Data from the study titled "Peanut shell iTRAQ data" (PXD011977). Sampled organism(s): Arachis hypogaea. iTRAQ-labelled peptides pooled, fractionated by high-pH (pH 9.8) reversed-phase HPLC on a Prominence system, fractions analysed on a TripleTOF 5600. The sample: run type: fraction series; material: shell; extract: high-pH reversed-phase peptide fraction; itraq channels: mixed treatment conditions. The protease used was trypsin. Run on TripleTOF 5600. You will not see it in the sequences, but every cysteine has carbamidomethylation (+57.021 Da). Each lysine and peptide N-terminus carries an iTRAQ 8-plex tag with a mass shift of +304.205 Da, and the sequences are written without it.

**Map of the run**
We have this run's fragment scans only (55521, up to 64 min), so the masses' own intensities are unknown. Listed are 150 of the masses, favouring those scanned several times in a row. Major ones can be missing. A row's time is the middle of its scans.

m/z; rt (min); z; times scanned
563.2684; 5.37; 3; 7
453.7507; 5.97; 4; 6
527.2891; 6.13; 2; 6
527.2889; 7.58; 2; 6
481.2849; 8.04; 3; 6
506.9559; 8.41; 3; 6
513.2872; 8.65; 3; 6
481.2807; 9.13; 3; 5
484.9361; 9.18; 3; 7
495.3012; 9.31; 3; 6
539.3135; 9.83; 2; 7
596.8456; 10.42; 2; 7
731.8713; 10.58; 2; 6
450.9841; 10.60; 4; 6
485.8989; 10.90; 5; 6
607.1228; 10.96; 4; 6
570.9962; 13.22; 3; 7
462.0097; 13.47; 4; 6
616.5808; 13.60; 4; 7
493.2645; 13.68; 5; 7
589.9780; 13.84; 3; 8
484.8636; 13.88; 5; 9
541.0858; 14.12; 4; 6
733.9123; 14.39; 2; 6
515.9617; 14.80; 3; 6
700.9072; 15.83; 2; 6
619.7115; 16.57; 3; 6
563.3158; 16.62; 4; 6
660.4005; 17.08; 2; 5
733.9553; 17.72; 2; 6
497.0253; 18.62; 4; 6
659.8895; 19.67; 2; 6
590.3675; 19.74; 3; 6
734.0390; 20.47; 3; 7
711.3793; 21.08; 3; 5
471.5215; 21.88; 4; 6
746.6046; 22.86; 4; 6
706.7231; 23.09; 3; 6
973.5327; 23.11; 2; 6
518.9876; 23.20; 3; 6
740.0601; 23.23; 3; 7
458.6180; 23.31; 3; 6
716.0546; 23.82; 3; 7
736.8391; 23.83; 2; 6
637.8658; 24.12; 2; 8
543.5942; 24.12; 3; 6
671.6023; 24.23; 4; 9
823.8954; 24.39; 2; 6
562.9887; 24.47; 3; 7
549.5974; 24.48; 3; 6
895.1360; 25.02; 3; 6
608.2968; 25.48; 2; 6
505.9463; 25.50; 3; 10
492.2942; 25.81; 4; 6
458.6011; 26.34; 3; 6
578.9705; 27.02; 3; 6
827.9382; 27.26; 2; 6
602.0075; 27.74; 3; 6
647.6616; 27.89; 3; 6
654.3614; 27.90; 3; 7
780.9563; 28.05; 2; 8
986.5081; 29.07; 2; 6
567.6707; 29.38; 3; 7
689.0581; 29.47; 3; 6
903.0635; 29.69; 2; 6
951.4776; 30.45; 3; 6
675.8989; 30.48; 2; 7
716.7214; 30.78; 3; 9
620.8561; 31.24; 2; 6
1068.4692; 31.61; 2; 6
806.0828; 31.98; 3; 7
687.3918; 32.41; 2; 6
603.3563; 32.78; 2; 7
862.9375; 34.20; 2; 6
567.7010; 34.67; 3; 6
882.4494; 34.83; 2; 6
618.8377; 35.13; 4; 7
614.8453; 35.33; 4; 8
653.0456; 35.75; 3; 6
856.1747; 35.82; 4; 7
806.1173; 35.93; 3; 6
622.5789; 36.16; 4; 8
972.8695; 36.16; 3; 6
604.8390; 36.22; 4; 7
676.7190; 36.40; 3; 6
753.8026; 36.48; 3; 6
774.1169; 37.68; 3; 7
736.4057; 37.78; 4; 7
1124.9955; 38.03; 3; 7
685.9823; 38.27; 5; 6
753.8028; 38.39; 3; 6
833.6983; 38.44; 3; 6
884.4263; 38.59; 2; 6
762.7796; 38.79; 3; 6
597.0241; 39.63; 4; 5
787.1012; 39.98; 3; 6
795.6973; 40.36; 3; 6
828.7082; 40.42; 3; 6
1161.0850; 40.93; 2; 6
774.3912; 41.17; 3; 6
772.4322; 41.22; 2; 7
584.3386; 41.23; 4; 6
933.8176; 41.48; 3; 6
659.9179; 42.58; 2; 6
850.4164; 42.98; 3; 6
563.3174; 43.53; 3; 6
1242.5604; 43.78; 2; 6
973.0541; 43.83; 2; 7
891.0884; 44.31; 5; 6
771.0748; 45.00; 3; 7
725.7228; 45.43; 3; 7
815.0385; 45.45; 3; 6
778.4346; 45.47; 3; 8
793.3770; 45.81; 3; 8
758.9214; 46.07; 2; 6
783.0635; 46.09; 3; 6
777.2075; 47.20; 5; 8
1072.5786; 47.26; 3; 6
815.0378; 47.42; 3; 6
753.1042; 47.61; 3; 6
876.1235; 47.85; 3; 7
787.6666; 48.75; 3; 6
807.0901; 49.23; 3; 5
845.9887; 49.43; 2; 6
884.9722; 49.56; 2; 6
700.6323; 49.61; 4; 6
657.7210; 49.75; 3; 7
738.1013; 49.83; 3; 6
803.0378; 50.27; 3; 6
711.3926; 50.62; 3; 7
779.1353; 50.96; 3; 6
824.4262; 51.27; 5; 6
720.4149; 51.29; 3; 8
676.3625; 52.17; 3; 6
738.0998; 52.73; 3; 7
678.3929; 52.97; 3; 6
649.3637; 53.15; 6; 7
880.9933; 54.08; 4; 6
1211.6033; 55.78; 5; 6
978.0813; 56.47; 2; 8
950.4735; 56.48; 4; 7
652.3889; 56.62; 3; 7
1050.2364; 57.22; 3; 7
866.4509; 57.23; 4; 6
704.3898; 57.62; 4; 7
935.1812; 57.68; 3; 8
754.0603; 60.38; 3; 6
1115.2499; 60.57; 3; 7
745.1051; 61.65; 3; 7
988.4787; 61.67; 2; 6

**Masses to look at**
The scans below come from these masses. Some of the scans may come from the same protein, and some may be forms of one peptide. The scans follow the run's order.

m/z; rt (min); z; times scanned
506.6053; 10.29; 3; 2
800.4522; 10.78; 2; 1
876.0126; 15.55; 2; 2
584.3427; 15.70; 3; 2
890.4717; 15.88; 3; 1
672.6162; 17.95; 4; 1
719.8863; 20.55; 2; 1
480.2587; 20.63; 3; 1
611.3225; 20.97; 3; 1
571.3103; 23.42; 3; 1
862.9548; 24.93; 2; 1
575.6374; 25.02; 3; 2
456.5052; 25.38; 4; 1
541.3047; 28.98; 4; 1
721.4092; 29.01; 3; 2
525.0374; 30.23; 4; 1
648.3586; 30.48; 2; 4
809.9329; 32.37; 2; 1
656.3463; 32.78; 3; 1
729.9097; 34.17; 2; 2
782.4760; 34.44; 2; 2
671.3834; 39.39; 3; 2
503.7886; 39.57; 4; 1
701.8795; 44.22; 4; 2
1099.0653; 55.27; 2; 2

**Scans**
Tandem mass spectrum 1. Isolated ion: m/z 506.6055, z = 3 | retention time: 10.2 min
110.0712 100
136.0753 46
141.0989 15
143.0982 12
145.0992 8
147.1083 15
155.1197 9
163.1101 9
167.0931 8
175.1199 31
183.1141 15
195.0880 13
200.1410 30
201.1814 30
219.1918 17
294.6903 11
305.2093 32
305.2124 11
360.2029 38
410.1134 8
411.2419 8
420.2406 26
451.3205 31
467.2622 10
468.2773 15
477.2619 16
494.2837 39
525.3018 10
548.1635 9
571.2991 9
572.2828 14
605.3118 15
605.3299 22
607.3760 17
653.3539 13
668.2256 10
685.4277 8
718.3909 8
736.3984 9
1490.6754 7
Candidate: DGQLELM(ox)VHR (confidence 75%) / DGQIELM(ox)VHR (confidence 20%)
The I/L forms fit the peaks equally well.
From: Alpha-mannosidase (Ahy_B08g089041, A0A444XWI3)
Matched peaks, taking the likeliest candidate:
175.1199,y1
411.2419,y3
420.2406,b1
477.2619,b2
605.3118,b3
718.3909,b4
494.2837,y4-CH4SO
110.0712,imm(H)
305.2124,whole tag

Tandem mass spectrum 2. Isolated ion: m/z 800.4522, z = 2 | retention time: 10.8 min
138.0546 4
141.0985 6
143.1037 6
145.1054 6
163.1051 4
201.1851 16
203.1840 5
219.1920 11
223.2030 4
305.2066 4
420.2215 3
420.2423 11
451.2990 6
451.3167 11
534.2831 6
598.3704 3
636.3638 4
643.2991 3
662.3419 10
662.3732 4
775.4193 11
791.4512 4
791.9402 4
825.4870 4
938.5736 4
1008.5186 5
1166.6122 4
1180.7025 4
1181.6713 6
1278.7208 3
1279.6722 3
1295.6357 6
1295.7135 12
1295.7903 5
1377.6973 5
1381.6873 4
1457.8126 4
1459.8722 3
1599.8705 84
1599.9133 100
Candidate: DNQLTCIK (confidence 98%)
From: MD-2-related lipid-recognition domain-containing protein (Ahy_A07g031635, A0A445C4M4)
Matched peaks:
451.3167,y1
825.4870,y4
938.5736,y5
420.2423,b1
534.2831,b2
662.3419,b3
775.4193,b4
791.4512,prec-H2O^2
791.9402,prec-NH3^2

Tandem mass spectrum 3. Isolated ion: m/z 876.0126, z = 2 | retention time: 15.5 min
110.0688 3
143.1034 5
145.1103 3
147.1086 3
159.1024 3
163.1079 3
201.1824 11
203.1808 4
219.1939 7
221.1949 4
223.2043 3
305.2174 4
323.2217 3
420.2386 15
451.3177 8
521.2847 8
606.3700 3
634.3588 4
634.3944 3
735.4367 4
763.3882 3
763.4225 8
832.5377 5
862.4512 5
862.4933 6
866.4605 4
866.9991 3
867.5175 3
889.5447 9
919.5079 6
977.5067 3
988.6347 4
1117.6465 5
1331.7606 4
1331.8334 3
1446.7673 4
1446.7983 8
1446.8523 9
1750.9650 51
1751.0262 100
Candidate: DTIEVGPGNLK (confidence 99%)
From: Alpha-mannosidase (Ahy_B08g089041, A0A444XWI3)
Matched peaks:
451.3177,y1
889.5447,y6
1117.6465,y8
1331.7606,y10
420.2386,b1
521.2847,b2
634.3588,b3
763.4225,b4
862.4933,b5
919.5079,b6
606.3700,a3
866.9991,prec-H2O^2

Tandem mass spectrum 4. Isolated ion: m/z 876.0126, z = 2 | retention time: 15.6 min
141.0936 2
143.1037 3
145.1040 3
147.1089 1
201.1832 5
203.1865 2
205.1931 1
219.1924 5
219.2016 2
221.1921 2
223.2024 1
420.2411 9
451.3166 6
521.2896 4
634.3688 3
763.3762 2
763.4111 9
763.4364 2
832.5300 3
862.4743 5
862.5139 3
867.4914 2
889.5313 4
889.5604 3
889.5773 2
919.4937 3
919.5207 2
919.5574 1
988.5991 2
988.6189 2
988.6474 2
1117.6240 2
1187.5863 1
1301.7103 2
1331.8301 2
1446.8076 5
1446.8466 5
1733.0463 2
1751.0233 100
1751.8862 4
Same precursor as scan 3 and at about the same time. Shared peaks include scan 3's b1, b2, b3, b4, b5, b6, y1 and y6.
Candidate: DTIEVGPGNLK (confidence 99%)
From: Alpha-mannosidase (Ahy_B08g089041, A0A444XWI3)
Matched peaks:
451.3166,y1
832.5300,y5
889.5313,y6
988.6189,y7
420.2411,b1
521.2896,b2
634.3688,b3
763.4111,b4
862.4743,b5
919.4937,b6
867.4914,prec-NH3^2

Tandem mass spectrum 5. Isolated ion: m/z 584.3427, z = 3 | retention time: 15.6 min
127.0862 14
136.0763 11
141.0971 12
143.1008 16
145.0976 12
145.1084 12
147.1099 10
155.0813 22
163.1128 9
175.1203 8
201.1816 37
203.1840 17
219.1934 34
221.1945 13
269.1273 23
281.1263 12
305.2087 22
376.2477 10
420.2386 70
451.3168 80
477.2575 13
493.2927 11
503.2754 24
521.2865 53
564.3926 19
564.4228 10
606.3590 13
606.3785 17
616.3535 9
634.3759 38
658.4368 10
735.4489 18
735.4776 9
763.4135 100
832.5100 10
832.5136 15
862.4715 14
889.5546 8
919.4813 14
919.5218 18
The same neutral mass as scan 3, at another charge and at about the same time. Recurring here: scan 3's b1, b2, b4, b6, y1 and y6.
Candidate: DTIEVGPGNLK (confidence 99%)
From: Alpha-mannosidase (Ahy_B08g089041, A0A444XWI3)
Matched peaks:
451.3168,y1
564.3926,y2
735.4776,y4
832.5136,y5
889.5546,y6
420.2386,b1
521.2865,b2
634.3759,b3
763.4135,b4
862.4715,b5
919.5218,b6
503.2754,b2-H2O
616.3535,b3-H2O
493.2927,a2
606.3785,a3
127.0862,internal GP-CO
155.0813,internal GP

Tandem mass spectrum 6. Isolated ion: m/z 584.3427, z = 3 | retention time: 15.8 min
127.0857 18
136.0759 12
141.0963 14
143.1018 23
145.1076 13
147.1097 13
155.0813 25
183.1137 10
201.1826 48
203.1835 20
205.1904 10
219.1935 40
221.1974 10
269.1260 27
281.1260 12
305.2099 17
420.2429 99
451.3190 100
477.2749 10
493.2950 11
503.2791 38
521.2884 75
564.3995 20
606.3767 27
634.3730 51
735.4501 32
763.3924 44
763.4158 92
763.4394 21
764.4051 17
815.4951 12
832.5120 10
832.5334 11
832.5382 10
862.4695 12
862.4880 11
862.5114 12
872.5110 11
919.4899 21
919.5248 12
Same precursor as scan 5 and at about the same time. The peaks in common include that scan's b1, b2, b3, b4, b5, y1, y2 and y5.
Candidate: DTIEVGPGNLK (confidence 99%)
From: Alpha-mannosidase (Ahy_B08g089041, A0A444XWI3)
Matched peaks:
451.3190,y1
564.3995,y2
832.5120,y5
420.2429,b1
521.2884,b2
634.3730,b3
763.4158,b4
862.4880,b5
919.4899,b6
815.4951,y5-NH3
872.5110,y6-NH3
503.2791,b2-H2O
493.2950,a2
606.3767,a3
127.0857,internal GP-CO
155.0813,internal GP
269.1260,internal PGN

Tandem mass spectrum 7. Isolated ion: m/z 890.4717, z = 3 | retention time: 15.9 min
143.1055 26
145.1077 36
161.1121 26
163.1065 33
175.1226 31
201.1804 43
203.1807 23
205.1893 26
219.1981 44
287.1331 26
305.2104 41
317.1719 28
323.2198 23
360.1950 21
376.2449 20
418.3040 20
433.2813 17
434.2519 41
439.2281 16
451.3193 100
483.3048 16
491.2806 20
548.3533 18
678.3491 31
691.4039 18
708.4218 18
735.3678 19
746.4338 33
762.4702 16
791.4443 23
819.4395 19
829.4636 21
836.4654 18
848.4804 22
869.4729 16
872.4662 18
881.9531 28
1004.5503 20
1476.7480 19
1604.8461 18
Candidate: LEQATITGGSGNVEATGN(deam)NVK (confidence 20%) / LEQATITGGSGNVEATGNN(deam)VK (confidence 15%) / something unlisted (confidence 65%)
These differ only in where the modification sits.
From: BSD domain-containing protein (Ahy_A05g023974, A0A445D516), if the peptide is right
Matched peaks, taking the likeliest candidate:
451.3193,y1
836.4654,y5
418.3040,b1
746.4338,b4
819.4395,y5-NH3
1476.7480,y12-H2O
829.4636,b5-H2O
305.2104,whole tag

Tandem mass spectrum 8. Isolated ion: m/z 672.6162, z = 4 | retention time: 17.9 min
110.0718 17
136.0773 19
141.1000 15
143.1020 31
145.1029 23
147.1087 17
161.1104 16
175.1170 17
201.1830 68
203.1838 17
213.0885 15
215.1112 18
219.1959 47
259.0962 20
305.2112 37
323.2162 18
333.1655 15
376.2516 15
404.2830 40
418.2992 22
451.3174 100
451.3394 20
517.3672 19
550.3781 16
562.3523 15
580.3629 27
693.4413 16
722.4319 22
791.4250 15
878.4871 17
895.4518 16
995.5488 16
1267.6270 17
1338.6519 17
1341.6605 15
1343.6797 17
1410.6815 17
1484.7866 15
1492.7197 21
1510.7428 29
Candidate: YDIDRN(deam)GGAAATVAVNAGDVK at M+1 (confidence 50%) / something unlisted (confidence 50%)
From: Uncharacterized protein (Ahy_B06g086102, A0A444YWP8), if the peptide is right
Matched peaks:
451.3174,y1
550.3781,y2
722.4319,y4
1267.6270,b9
1338.6519,b10
1510.7428,b12
1492.7197,b12-H2O
136.0773,imm(Y)
305.2112,whole tag

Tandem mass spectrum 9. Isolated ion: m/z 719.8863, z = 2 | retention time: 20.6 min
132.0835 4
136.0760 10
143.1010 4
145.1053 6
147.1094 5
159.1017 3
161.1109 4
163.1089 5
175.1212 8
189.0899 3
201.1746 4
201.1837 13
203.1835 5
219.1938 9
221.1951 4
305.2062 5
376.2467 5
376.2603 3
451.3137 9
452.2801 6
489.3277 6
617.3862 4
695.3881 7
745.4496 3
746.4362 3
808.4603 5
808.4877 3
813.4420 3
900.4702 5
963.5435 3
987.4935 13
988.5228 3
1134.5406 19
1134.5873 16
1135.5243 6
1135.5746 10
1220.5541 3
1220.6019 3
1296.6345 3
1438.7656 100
Candidate: FSSGYYLAAR (confidence 90%)
From: Alpha-mannosidase (Ahy_B08g089041, A0A444XWI3)
Matched peaks:
175.1212,y1
900.4702,y8
987.4935,y9
452.2801,b1
1438.7656,prec
136.0760,imm(Y)

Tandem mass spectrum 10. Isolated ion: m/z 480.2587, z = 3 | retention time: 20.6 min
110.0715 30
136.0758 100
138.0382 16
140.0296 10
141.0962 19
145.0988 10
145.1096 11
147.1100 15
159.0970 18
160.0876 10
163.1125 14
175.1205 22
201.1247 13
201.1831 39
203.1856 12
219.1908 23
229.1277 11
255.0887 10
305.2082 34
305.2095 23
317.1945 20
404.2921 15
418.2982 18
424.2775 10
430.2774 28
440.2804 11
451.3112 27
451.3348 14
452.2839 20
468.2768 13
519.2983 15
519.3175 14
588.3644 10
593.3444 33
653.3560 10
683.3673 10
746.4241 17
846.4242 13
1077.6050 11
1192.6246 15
Candidate: FSSGYYLAAR (confidence 99%)
From: Alpha-mannosidase (Ahy_B08g089041, A0A444XWI3)
Matched peaks:
175.1205,y1
317.1945,y3
430.2774,y4
593.3444,y5
452.2839,b1
683.3673,b4
846.4242,b5
229.1277,y2-NH3
136.0758,imm(Y)

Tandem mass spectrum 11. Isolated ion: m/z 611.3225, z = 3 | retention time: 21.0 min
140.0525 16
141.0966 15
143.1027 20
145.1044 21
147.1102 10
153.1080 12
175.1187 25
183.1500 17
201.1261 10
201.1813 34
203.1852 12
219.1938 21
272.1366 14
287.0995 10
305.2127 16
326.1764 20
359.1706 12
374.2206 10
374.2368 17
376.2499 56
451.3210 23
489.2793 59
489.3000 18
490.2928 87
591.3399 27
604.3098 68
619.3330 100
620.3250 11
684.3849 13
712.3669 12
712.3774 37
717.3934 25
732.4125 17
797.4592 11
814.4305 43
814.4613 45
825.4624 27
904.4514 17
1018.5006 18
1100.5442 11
Candidate: ANEIGDNPLDLSNR (confidence 99%)
From: cysteine--tRNA ligase (Ahy_B09g099866, A0A444XV50)
Matched peaks:
175.1187,y1
489.2793,y4
604.3098,y5
717.3934,y6
814.4305,y7
1100.5442,y10
376.2499,b1
490.2928,b2
619.3330,b3
732.4125,b4
904.4514,b6
1018.5006,b7
272.1366,y2-NH3
359.1706,y3-NH3
591.3399,a3
287.0995,internal GDN
305.2127,whole tag

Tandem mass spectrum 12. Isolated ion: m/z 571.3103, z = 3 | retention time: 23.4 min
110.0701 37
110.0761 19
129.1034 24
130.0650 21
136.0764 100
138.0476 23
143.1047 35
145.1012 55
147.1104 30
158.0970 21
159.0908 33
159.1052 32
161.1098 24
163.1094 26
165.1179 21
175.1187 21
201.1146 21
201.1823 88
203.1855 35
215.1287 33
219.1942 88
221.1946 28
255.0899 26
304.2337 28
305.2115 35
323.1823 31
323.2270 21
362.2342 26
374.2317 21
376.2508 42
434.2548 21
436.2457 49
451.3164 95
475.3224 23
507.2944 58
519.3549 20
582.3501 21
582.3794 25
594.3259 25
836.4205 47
Candidate: MASQNFFMK (confidence 99%)
From: Virilizer N-terminal domain-containing protein (Ahy_A02g005689, A0A445E7I5)
Matched peaks:
451.3164,y1
582.3501,y2
436.2457,b1
507.2944,b2
594.3259,b3
836.4205,b5
305.2115,whole tag

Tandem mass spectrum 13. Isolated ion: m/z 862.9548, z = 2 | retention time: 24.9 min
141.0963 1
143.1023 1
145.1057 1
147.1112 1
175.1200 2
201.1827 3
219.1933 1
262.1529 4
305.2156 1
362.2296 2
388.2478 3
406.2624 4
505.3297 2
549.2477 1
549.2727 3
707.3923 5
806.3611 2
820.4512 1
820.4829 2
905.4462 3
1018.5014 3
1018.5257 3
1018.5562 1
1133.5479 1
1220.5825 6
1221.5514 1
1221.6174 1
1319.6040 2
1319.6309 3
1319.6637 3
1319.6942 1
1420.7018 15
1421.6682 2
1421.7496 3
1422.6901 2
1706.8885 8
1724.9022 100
Candidate: TVSDIVQEASESR (confidence 99%)
From: Factor of DNA methylation (Ahy_B09g094640, A0A444XBT6)
Matched peaks:
175.1200,y1
262.1529,y2
549.2727,y5
806.3611,y7
905.4462,y8
1018.5257,y9
1133.5479,y10
1220.5825,y11
1319.6309,y12
406.2624,b1
505.3297,b2
707.3923,b4
820.4829,b5
1724.9022,prec
305.2156,whole tag

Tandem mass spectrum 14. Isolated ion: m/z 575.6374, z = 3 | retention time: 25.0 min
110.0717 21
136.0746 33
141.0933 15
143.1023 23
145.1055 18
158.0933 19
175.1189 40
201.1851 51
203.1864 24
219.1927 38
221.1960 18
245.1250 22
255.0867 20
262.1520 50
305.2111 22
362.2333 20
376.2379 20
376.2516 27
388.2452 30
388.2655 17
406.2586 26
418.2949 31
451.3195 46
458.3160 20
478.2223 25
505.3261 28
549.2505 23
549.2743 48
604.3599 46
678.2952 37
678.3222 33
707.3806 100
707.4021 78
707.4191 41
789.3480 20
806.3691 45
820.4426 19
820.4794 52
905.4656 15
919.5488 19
The same neutral mass as scan 13, in a different charge state and at about the same time. Shared peaks include scan 13's b1, b2, b4, b5, y1, y2 and y7.
Candidate: TVSDIVQEASESR (confidence 99%)
From: Factor of DNA methylation (Ahy_B09g094640, A0A444XBT6)
Matched peaks:
175.1189,y1
262.1520,y2
478.2223,y4
678.2952,y6
806.3691,y7
406.2586,b1
505.3261,b2
707.3806,b4
820.4794,b5
919.5488,b6
158.0933,y1-NH3
245.1250,y2-NH3
789.3480,y7-NH3
305.2111,whole tag

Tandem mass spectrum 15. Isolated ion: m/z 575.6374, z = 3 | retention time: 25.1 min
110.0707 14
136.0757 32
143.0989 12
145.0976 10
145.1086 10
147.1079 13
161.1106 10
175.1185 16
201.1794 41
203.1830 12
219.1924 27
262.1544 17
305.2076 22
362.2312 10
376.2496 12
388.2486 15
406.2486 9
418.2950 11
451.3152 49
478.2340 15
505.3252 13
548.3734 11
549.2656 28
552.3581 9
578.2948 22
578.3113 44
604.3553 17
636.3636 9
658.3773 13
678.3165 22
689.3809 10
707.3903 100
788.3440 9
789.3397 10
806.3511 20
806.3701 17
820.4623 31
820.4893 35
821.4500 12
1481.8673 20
Same precursor as scan 14 and at about the same time. The peaks in common include that scan's b2, b4, b5, y1, y2, y4 and y7.
Candidate: TVSDIVQEASESR (confidence 99%)
From: Factor of DNA methylation (Ahy_B09g094640, A0A444XBT6)
Matched peaks:
175.1185,y1
262.1544,y2
478.2340,y4
549.2656,y5
678.3165,y6
806.3701,y7
505.3252,b2
707.3903,b4
820.4623,b5
788.3440,y7-H2O
789.3397,y7-NH3
689.3809,b4-H2O

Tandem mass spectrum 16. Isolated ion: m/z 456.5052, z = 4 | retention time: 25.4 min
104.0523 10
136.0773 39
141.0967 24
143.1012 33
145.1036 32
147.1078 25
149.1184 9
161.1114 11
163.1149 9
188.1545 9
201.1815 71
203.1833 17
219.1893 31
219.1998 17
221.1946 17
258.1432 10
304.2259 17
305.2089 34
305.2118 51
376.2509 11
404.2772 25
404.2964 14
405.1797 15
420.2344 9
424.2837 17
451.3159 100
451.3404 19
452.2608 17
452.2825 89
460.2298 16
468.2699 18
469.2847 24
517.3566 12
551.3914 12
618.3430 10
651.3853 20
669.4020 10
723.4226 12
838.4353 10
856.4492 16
Candidate: FPSYGMLSGQK (confidence 90%)
From: cysteine--tRNA ligase (Ahy_B09g099866, A0A444XV50)
Matched peaks:
451.3159,y1
723.4226,y4
452.2825,b1
856.4492,b5
618.3430,b3-H2O
838.4353,b5-H2O
424.2837,a1
258.1432,internal LSG
405.1797,internal PSYG
104.0523,imm(M)
136.0773,imm(Y)
305.2118,whole tag

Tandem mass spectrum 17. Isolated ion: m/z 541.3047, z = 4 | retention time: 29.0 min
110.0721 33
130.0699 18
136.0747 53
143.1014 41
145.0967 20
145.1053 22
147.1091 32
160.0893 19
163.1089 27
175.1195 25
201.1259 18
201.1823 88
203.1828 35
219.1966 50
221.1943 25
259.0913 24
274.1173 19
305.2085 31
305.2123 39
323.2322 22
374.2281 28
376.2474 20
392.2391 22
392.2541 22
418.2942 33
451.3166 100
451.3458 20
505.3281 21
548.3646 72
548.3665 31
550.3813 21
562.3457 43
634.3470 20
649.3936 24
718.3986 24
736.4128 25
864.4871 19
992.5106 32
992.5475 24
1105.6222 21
Candidate: SLGSSQQIFSGAFPK (confidence 99%)
From: Alpha-mannosidase (Ahy_B08g089041, A0A444XWI3)
Matched peaks:
451.3166,y1
548.3665,y2
392.2391,b1
505.3281,b2
562.3457,b3
649.3936,b4
736.4128,b5
864.4871,b6
992.5475,b7
1105.6222,b8
718.3986,b5-H2O
305.2123,whole tag

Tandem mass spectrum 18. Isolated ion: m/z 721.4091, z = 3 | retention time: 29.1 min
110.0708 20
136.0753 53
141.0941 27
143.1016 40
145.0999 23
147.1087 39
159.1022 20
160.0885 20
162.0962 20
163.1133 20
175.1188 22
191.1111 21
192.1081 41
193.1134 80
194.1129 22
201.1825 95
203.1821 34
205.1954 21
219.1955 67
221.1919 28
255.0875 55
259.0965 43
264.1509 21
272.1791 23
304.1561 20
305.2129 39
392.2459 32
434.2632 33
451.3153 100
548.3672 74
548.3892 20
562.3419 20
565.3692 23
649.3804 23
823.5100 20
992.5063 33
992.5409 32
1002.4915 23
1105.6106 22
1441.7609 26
The same neutral mass as scan 17, at another charge and at about the same time. Shared peaks include scan 17's b1, b3, b4, b7, b8, y1 and y2.
Candidate: SLGSSQQIFSGAFPK (confidence 99%)
From: Alpha-mannosidase (Ahy_B08g089041, A0A444XWI3)
Matched peaks:
451.3153,y1
548.3672,y2
823.5100,y5
392.2459,b1
562.3419,b3
649.3804,b4
992.5409,b7
1105.6106,b8
305.2129,whole tag

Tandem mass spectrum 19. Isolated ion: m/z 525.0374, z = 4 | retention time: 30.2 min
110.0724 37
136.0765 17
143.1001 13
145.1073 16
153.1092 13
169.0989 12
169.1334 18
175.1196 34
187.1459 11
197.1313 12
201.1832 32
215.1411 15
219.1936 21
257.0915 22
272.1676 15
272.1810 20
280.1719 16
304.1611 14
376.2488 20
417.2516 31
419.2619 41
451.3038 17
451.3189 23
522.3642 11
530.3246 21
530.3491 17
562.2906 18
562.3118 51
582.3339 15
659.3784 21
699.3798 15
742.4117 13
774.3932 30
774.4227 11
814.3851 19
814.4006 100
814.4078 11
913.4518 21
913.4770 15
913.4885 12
Candidate: AADHDVPVTLDEIIER (confidence 99%)
From: Phosphoribosylaminoimidazole-succinocarboxamide synthase, chloroplastic (Ahy_B01g055939, A0A445AXK9)
Matched peaks:
175.1196,y1
304.1611,y2
417.2516,y3
530.3246,y4
659.3784,y5
774.3932,y6
376.2488,b1
562.3118,b3
699.3798,b4
814.4006,b5
913.4770,b6
187.1459,internal TL-CO
215.1411,internal TL
110.0724,imm(H)

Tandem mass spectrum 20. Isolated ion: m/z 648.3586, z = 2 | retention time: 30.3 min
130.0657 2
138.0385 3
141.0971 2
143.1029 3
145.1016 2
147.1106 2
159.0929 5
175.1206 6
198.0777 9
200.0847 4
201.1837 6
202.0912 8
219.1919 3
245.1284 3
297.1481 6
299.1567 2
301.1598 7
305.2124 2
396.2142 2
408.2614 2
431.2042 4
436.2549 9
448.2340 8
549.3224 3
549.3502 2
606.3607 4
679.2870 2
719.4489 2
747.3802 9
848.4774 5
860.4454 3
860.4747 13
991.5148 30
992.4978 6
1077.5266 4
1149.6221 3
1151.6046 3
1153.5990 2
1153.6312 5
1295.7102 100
Candidate: MLGLEWSR (confidence 99%)
From: Uncharacterized protein (Ahy_B06g086102, A0A444YWP8)
Matched peaks:
175.1206,y1
448.2340,y3
747.3802,y6
860.4747,y7
436.2549,b1
549.3502,b2
606.3607,b3
719.4489,b4
848.4774,b5
245.1284,y2-NH3
431.2042,y3-NH3
408.2614,a1
1295.7102,prec
159.0929,imm(W)
305.2124,whole tag

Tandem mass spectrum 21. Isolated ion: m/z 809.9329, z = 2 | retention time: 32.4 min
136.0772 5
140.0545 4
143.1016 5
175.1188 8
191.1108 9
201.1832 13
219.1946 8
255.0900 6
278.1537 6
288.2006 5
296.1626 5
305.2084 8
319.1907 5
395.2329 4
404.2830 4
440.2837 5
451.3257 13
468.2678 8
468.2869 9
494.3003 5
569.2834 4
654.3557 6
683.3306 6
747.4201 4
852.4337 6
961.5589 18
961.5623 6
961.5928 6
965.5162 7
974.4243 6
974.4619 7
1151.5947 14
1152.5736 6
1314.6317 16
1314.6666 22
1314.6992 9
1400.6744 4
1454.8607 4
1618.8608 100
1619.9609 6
Candidate: YWIANSYLER (confidence 90%)
From: Phosphoribosylaminoimidazole-succinocarboxamide synthase, chloroplastic (Ahy_B01g055939, A0A445AXK9)
Matched peaks:
175.1188,y1
852.4337,y7
965.5162,y8
1151.5947,y9
468.2678,b1
654.3557,b2
440.2837,a1
1618.8608,prec
136.0772,imm(Y)

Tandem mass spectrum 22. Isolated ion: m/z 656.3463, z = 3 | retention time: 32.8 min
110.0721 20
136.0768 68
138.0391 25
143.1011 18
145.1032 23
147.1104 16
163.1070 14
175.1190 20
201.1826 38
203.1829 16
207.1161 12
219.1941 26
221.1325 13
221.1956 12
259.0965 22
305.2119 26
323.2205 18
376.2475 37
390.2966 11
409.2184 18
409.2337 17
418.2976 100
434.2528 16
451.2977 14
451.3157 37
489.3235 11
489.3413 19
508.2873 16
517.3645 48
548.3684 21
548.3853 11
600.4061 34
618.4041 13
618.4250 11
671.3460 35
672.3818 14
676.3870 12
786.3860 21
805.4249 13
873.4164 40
Candidate: IVTFSNQSDYVSFR (confidence 99%)
From: Brix domain-containing protein (Ahy_B05g078213, A0A444Z6K9)
Matched peaks:
175.1190,y1
409.2184,y3
508.2873,y4
671.3460,y5
786.3860,y6
873.4164,y7
418.2976,b1
517.3645,b2
618.4041,b3
600.4061,b3-H2O
390.2966,a1
136.0768,imm(Y)
305.2119,whole tag

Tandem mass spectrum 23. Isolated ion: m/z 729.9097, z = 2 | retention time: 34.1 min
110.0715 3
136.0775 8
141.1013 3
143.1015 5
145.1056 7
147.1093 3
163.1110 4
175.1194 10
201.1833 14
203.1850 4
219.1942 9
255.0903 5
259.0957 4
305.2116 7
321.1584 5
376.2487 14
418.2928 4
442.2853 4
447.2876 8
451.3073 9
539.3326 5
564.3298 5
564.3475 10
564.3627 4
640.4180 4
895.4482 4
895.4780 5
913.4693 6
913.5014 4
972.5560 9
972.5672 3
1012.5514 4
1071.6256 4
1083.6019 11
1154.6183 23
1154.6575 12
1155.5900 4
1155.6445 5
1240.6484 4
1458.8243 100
Candidate: AAVSFDILYR (confidence 90%)
From: cysteine--tRNA ligase (Ahy_B09g099866, A0A444XV50)
Matched peaks:
175.1194,y1
564.3475,y4
913.4693,y7
1012.5514,y8
1083.6019,y9
376.2487,b1
447.2876,b2
895.4780,b6
321.1584,y2-NH3
1458.8243,prec
136.0775,imm(Y)
305.2116,whole tag

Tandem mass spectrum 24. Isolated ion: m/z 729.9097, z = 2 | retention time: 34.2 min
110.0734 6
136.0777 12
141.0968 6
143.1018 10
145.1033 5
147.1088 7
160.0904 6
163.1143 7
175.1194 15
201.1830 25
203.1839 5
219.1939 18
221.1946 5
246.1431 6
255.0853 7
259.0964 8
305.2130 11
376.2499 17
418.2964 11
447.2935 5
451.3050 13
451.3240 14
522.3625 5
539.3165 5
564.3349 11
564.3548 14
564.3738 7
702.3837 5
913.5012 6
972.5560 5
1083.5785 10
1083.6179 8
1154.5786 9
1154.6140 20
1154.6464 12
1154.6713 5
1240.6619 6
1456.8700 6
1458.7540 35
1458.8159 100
The same precursor as scan 23 and at about the same time. The peaks in common include scan 23's b1, b2, y1, y4 and y9.
Candidate: AAVSFDILYR (confidence 90%)
From: cysteine--tRNA ligase (Ahy_B09g099866, A0A444XV50)
Matched peaks:
175.1194,y1
564.3548,y4
1083.5785,y9
376.2499,b1
447.2935,b2
136.0777,imm(Y)
305.2130,whole tag

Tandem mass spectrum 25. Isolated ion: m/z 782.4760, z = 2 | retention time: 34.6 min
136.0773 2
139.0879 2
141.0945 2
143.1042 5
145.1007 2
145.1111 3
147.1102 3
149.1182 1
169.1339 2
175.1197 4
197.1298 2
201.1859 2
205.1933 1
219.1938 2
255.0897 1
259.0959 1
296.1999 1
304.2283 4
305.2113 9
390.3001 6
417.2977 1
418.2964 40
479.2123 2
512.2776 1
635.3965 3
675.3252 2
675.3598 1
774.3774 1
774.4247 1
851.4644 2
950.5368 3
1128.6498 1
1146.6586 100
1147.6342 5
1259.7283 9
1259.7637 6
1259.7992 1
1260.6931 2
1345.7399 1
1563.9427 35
Candidate: IPVVSEYVVVR (confidence 99%)
From: Alpha-mannosidase (Ahy_B08g089041, A0A444XWI3)
Matched peaks:
175.1197,y1
635.3965,y5
851.4644,y7
950.5368,y8
1146.6586,y10
418.2964,b1
1128.6498,y10-H2O
390.3001,a1
1563.9427,prec
169.1339,internal PV-CO
197.1298,internal PV
296.1999,internal PVV
479.2123,internal VSEY
512.2776,internal PVVSE
136.0773,imm(Y)

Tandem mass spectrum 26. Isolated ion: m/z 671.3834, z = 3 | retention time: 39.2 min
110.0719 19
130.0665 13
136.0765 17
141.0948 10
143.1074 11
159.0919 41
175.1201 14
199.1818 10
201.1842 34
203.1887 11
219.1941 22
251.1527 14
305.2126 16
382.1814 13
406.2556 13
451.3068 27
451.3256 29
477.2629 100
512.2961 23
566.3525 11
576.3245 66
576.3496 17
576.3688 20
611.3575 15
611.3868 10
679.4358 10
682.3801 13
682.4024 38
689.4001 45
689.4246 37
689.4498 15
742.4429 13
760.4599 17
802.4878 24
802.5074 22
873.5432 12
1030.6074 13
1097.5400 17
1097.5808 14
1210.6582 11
Candidate: GDVLLIDNWAVLHSR (confidence 99%)
From: TauD/TfdA-like domain-containing protein (Ahy_B08g094427, A0A444Y8W7)
Matched peaks:
175.1201,y1
512.2961,y4
611.3575,y5
682.4024,y6
1097.5400,y9
477.2629,b2
576.3245,b3
689.4246,b4
802.4878,b5
1030.6074,b7
382.1814,y3-NH3
251.1527,internal LH
110.0719,imm(H)
159.0919,imm(W)
305.2126,whole tag

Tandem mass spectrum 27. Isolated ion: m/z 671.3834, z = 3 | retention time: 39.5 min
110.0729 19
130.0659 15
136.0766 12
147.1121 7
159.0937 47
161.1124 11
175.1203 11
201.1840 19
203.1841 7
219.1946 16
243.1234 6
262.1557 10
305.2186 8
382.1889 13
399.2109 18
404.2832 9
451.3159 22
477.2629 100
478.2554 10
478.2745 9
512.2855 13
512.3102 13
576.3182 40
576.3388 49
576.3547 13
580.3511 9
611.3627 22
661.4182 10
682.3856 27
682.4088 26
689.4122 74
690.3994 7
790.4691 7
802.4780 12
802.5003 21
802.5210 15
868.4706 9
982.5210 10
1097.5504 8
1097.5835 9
The same precursor as scan 26 and at about the same time. The peaks in common include scan 26's b3, b4, b5, y1, y4, y5, y6 and y9.
Candidate: GDVLLIDNWAVLHSR (confidence 99%)
From: TauD/TfdA-like domain-containing protein (Ahy_B08g094427, A0A444Y8W7)
Matched peaks:
175.1203,y1
262.1557,y2
399.2109,y3
512.2855,y4
611.3627,y5
682.4088,y6
868.4706,y7
982.5210,y8
1097.5504,y9
477.2629,b2
576.3388,b3
689.4122,b4
802.5003,b5
382.1889,y3-NH3
661.4182,a4
110.0729,imm(H)
159.0937,imm(W)

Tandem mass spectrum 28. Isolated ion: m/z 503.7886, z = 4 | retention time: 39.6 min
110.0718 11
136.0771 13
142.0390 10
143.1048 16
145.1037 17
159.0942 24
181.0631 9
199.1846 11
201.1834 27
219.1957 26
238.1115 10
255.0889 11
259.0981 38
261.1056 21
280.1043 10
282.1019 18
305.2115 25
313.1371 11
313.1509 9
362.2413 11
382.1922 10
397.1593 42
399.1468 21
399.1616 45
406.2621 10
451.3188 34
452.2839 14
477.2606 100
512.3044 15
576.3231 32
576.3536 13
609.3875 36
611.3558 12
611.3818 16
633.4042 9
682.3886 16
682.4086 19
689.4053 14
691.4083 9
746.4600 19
Same neutral mass as scan 26, at another charge and at about the same time. The peaks in common include that scan's b2, b3, y5 and y6.
Candidate: GDVLLIDNWAVLHSR (confidence 90%)
From: TauD/TfdA-like domain-containing protein (Ahy_B08g094427, A0A444Y8W7)
Matched peaks:
611.3558,y5
682.4086,y6
362.2413,b1
477.2606,b2
576.3231,b3
689.4053,b4
110.0718,imm(H)
159.0942,imm(W)
305.2115,whole tag

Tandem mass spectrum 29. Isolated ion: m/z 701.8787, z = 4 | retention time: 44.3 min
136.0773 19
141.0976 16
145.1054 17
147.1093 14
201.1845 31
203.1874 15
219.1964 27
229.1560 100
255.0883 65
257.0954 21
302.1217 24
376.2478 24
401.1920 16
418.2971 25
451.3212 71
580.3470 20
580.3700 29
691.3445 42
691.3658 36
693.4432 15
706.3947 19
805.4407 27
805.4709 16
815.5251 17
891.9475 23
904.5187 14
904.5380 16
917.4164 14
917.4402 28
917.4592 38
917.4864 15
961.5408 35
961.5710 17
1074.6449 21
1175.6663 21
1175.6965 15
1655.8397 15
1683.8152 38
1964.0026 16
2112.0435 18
Candidate: M(ox)SDLIYRPEEEVLSELEK (confidence 90%)
From: Histone-binding protein RBBP4-like N-terminal domain-containing protein (Ahy_A01g001610, A0A445EPA4)
Matched peaks:
451.3212,y1
693.4432,y3
1683.8152,b11
891.9475,b12^2
2112.0435,b15
136.0773,imm(Y)

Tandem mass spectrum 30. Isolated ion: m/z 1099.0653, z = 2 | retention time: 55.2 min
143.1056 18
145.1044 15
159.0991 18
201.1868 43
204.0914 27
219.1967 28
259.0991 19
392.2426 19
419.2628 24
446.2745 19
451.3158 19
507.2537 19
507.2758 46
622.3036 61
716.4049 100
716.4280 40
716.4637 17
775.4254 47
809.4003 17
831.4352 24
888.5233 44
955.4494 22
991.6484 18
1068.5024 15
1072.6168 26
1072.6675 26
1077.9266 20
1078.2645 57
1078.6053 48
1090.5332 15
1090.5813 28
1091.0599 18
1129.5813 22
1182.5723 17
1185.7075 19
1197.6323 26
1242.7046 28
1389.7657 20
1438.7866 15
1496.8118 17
Candidate: SDDWFLNALN(deam)GSGLLNR (confidence 98%)
From: PB1 domain-containing protein (Ahy_B09g099902, A0A444XW58)
Matched peaks:
716.4049,y7
831.4352,y8
1129.5813,y11
1242.7046,y12
1389.7657,y13
392.2426,b1
507.2758,b2
622.3036,b3
955.4494,b5
1182.5723,b7
1090.5332,prec-NH3^2

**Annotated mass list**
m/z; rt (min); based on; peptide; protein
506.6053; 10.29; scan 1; DGQLELM(ox)VHR (I or L uncertain); Alpha-mannosidase (A0A444XWI3)
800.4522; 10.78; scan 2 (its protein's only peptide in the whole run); DNQLTCIK; MD-2-related lipid-recognition domain-containing protein (A0A445C4M4) (rests on one peptide)
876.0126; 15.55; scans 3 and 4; DTIEVGPGNLK; Alpha-mannosidase (A0A444XWI3)
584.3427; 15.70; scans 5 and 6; DTIEVGPGNLK; Alpha-mannosidase (A0A444XWI3)
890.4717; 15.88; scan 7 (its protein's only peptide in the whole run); LEQATITGGSGNVEATGN(deam)NVK (only a guess); BSD domain-containing protein (A0A445D516), if the peptide is right (rests on one peptide)
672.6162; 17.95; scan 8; YDIDRN(deam)GGAAATVAVNAGDVK at M+1 (uncertain); Uncharacterized protein (A0A444YWP8), if the peptide is right
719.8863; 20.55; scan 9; FSSGYYLAAR; Alpha-mannosidase (A0A444XWI3)
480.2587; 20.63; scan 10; FSSGYYLAAR; Alpha-mannosidase (A0A444XWI3)
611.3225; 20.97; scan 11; ANEIGDNPLDLSNR; cysteine--tRNA ligase (A0A444XV50)
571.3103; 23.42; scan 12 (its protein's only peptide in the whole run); MASQNFFMK; Virilizer N-terminal domain-containing protein (A0A445E7I5) (rests on one peptide)
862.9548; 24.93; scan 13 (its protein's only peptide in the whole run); TVSDIVQEASESR; Factor of DNA methylation (A0A444XBT6) (rests on one peptide)
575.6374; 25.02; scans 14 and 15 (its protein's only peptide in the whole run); TVSDIVQEASESR; Factor of DNA methylation (A0A444XBT6) (rests on one peptide)
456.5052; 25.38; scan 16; FPSYGMLSGQK; cysteine--tRNA ligase (A0A444XV50)
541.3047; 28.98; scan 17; SLGSSQQIFSGAFPK; Alpha-mannosidase (A0A444XWI3)
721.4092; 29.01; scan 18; SLGSSQQIFSGAFPK; Alpha-mannosidase (A0A444XWI3)
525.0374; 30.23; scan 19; AADHDVPVTLDEIIER; Phosphoribosylaminoimidazole-succinocarboxamide synthase, chloroplastic (A0A445AXK9)
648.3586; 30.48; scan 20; MLGLEWSR; Uncharacterized protein (A0A444YWP8)
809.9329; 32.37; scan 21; YWIANSYLER; Phosphoribosylaminoimidazole-succinocarboxamide synthase, chloroplastic (A0A445AXK9)
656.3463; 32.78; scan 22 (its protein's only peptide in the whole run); IVTFSNQSDYVSFR; Brix domain-containing protein (A0A444Z6K9) (rests on one peptide)
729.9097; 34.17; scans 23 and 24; AAVSFDILYR; cysteine--tRNA ligase (A0A444XV50)
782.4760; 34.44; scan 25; IPVVSEYVVVR; Alpha-mannosidase (A0A444XWI3)
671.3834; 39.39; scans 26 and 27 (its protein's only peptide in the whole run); GDVLLIDNWAVLHSR; TauD/TfdA-like domain-containing protein (A0A444Y8W7) (rests on one peptide)
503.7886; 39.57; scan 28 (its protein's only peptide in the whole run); GDVLLIDNWAVLHSR; TauD/TfdA-like domain-containing protein (A0A444Y8W7) (rests on one peptide)
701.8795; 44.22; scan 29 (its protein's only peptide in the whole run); M(ox)SDLIYRPEEEVLSELEK; Histone-binding protein RBBP4-like N-terminal domain-containing protein (A0A445EPA4) (rests on one peptide)
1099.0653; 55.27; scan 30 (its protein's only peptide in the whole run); SDDWFLNALN(deam)GSGLLNR; PB1 domain-containing protein (A0A444XW58) (rests on one peptide)

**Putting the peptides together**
- Scans 1, 3, 4, 5, 6, 9, 10, 17, 18 and 25: 5 peptides of Alpha-mannosidase (Ahy_B08g089041, A0A444XWI3). These scans cover residues 267-281, 422-431, 550-560, 641-651 and 846-855 of its 1055 residues.
- Scans 11, 16, 23 and 24: 3 peptides of cysteine--tRNA ligase (Ahy_B09g099866, A0A444XV50). These scans cover residues 49-58, 84-97 and 154-164 of its 529 residues.
- Scans 19 and 21: 2 peptides of Phosphoribosylaminoimidazole-succinocarboxamide synthase, chloroplastic (Ahy_B01g055939, A0A445AXK9). These scans cover residues 577-592 and 654-663 of its 1144 residues.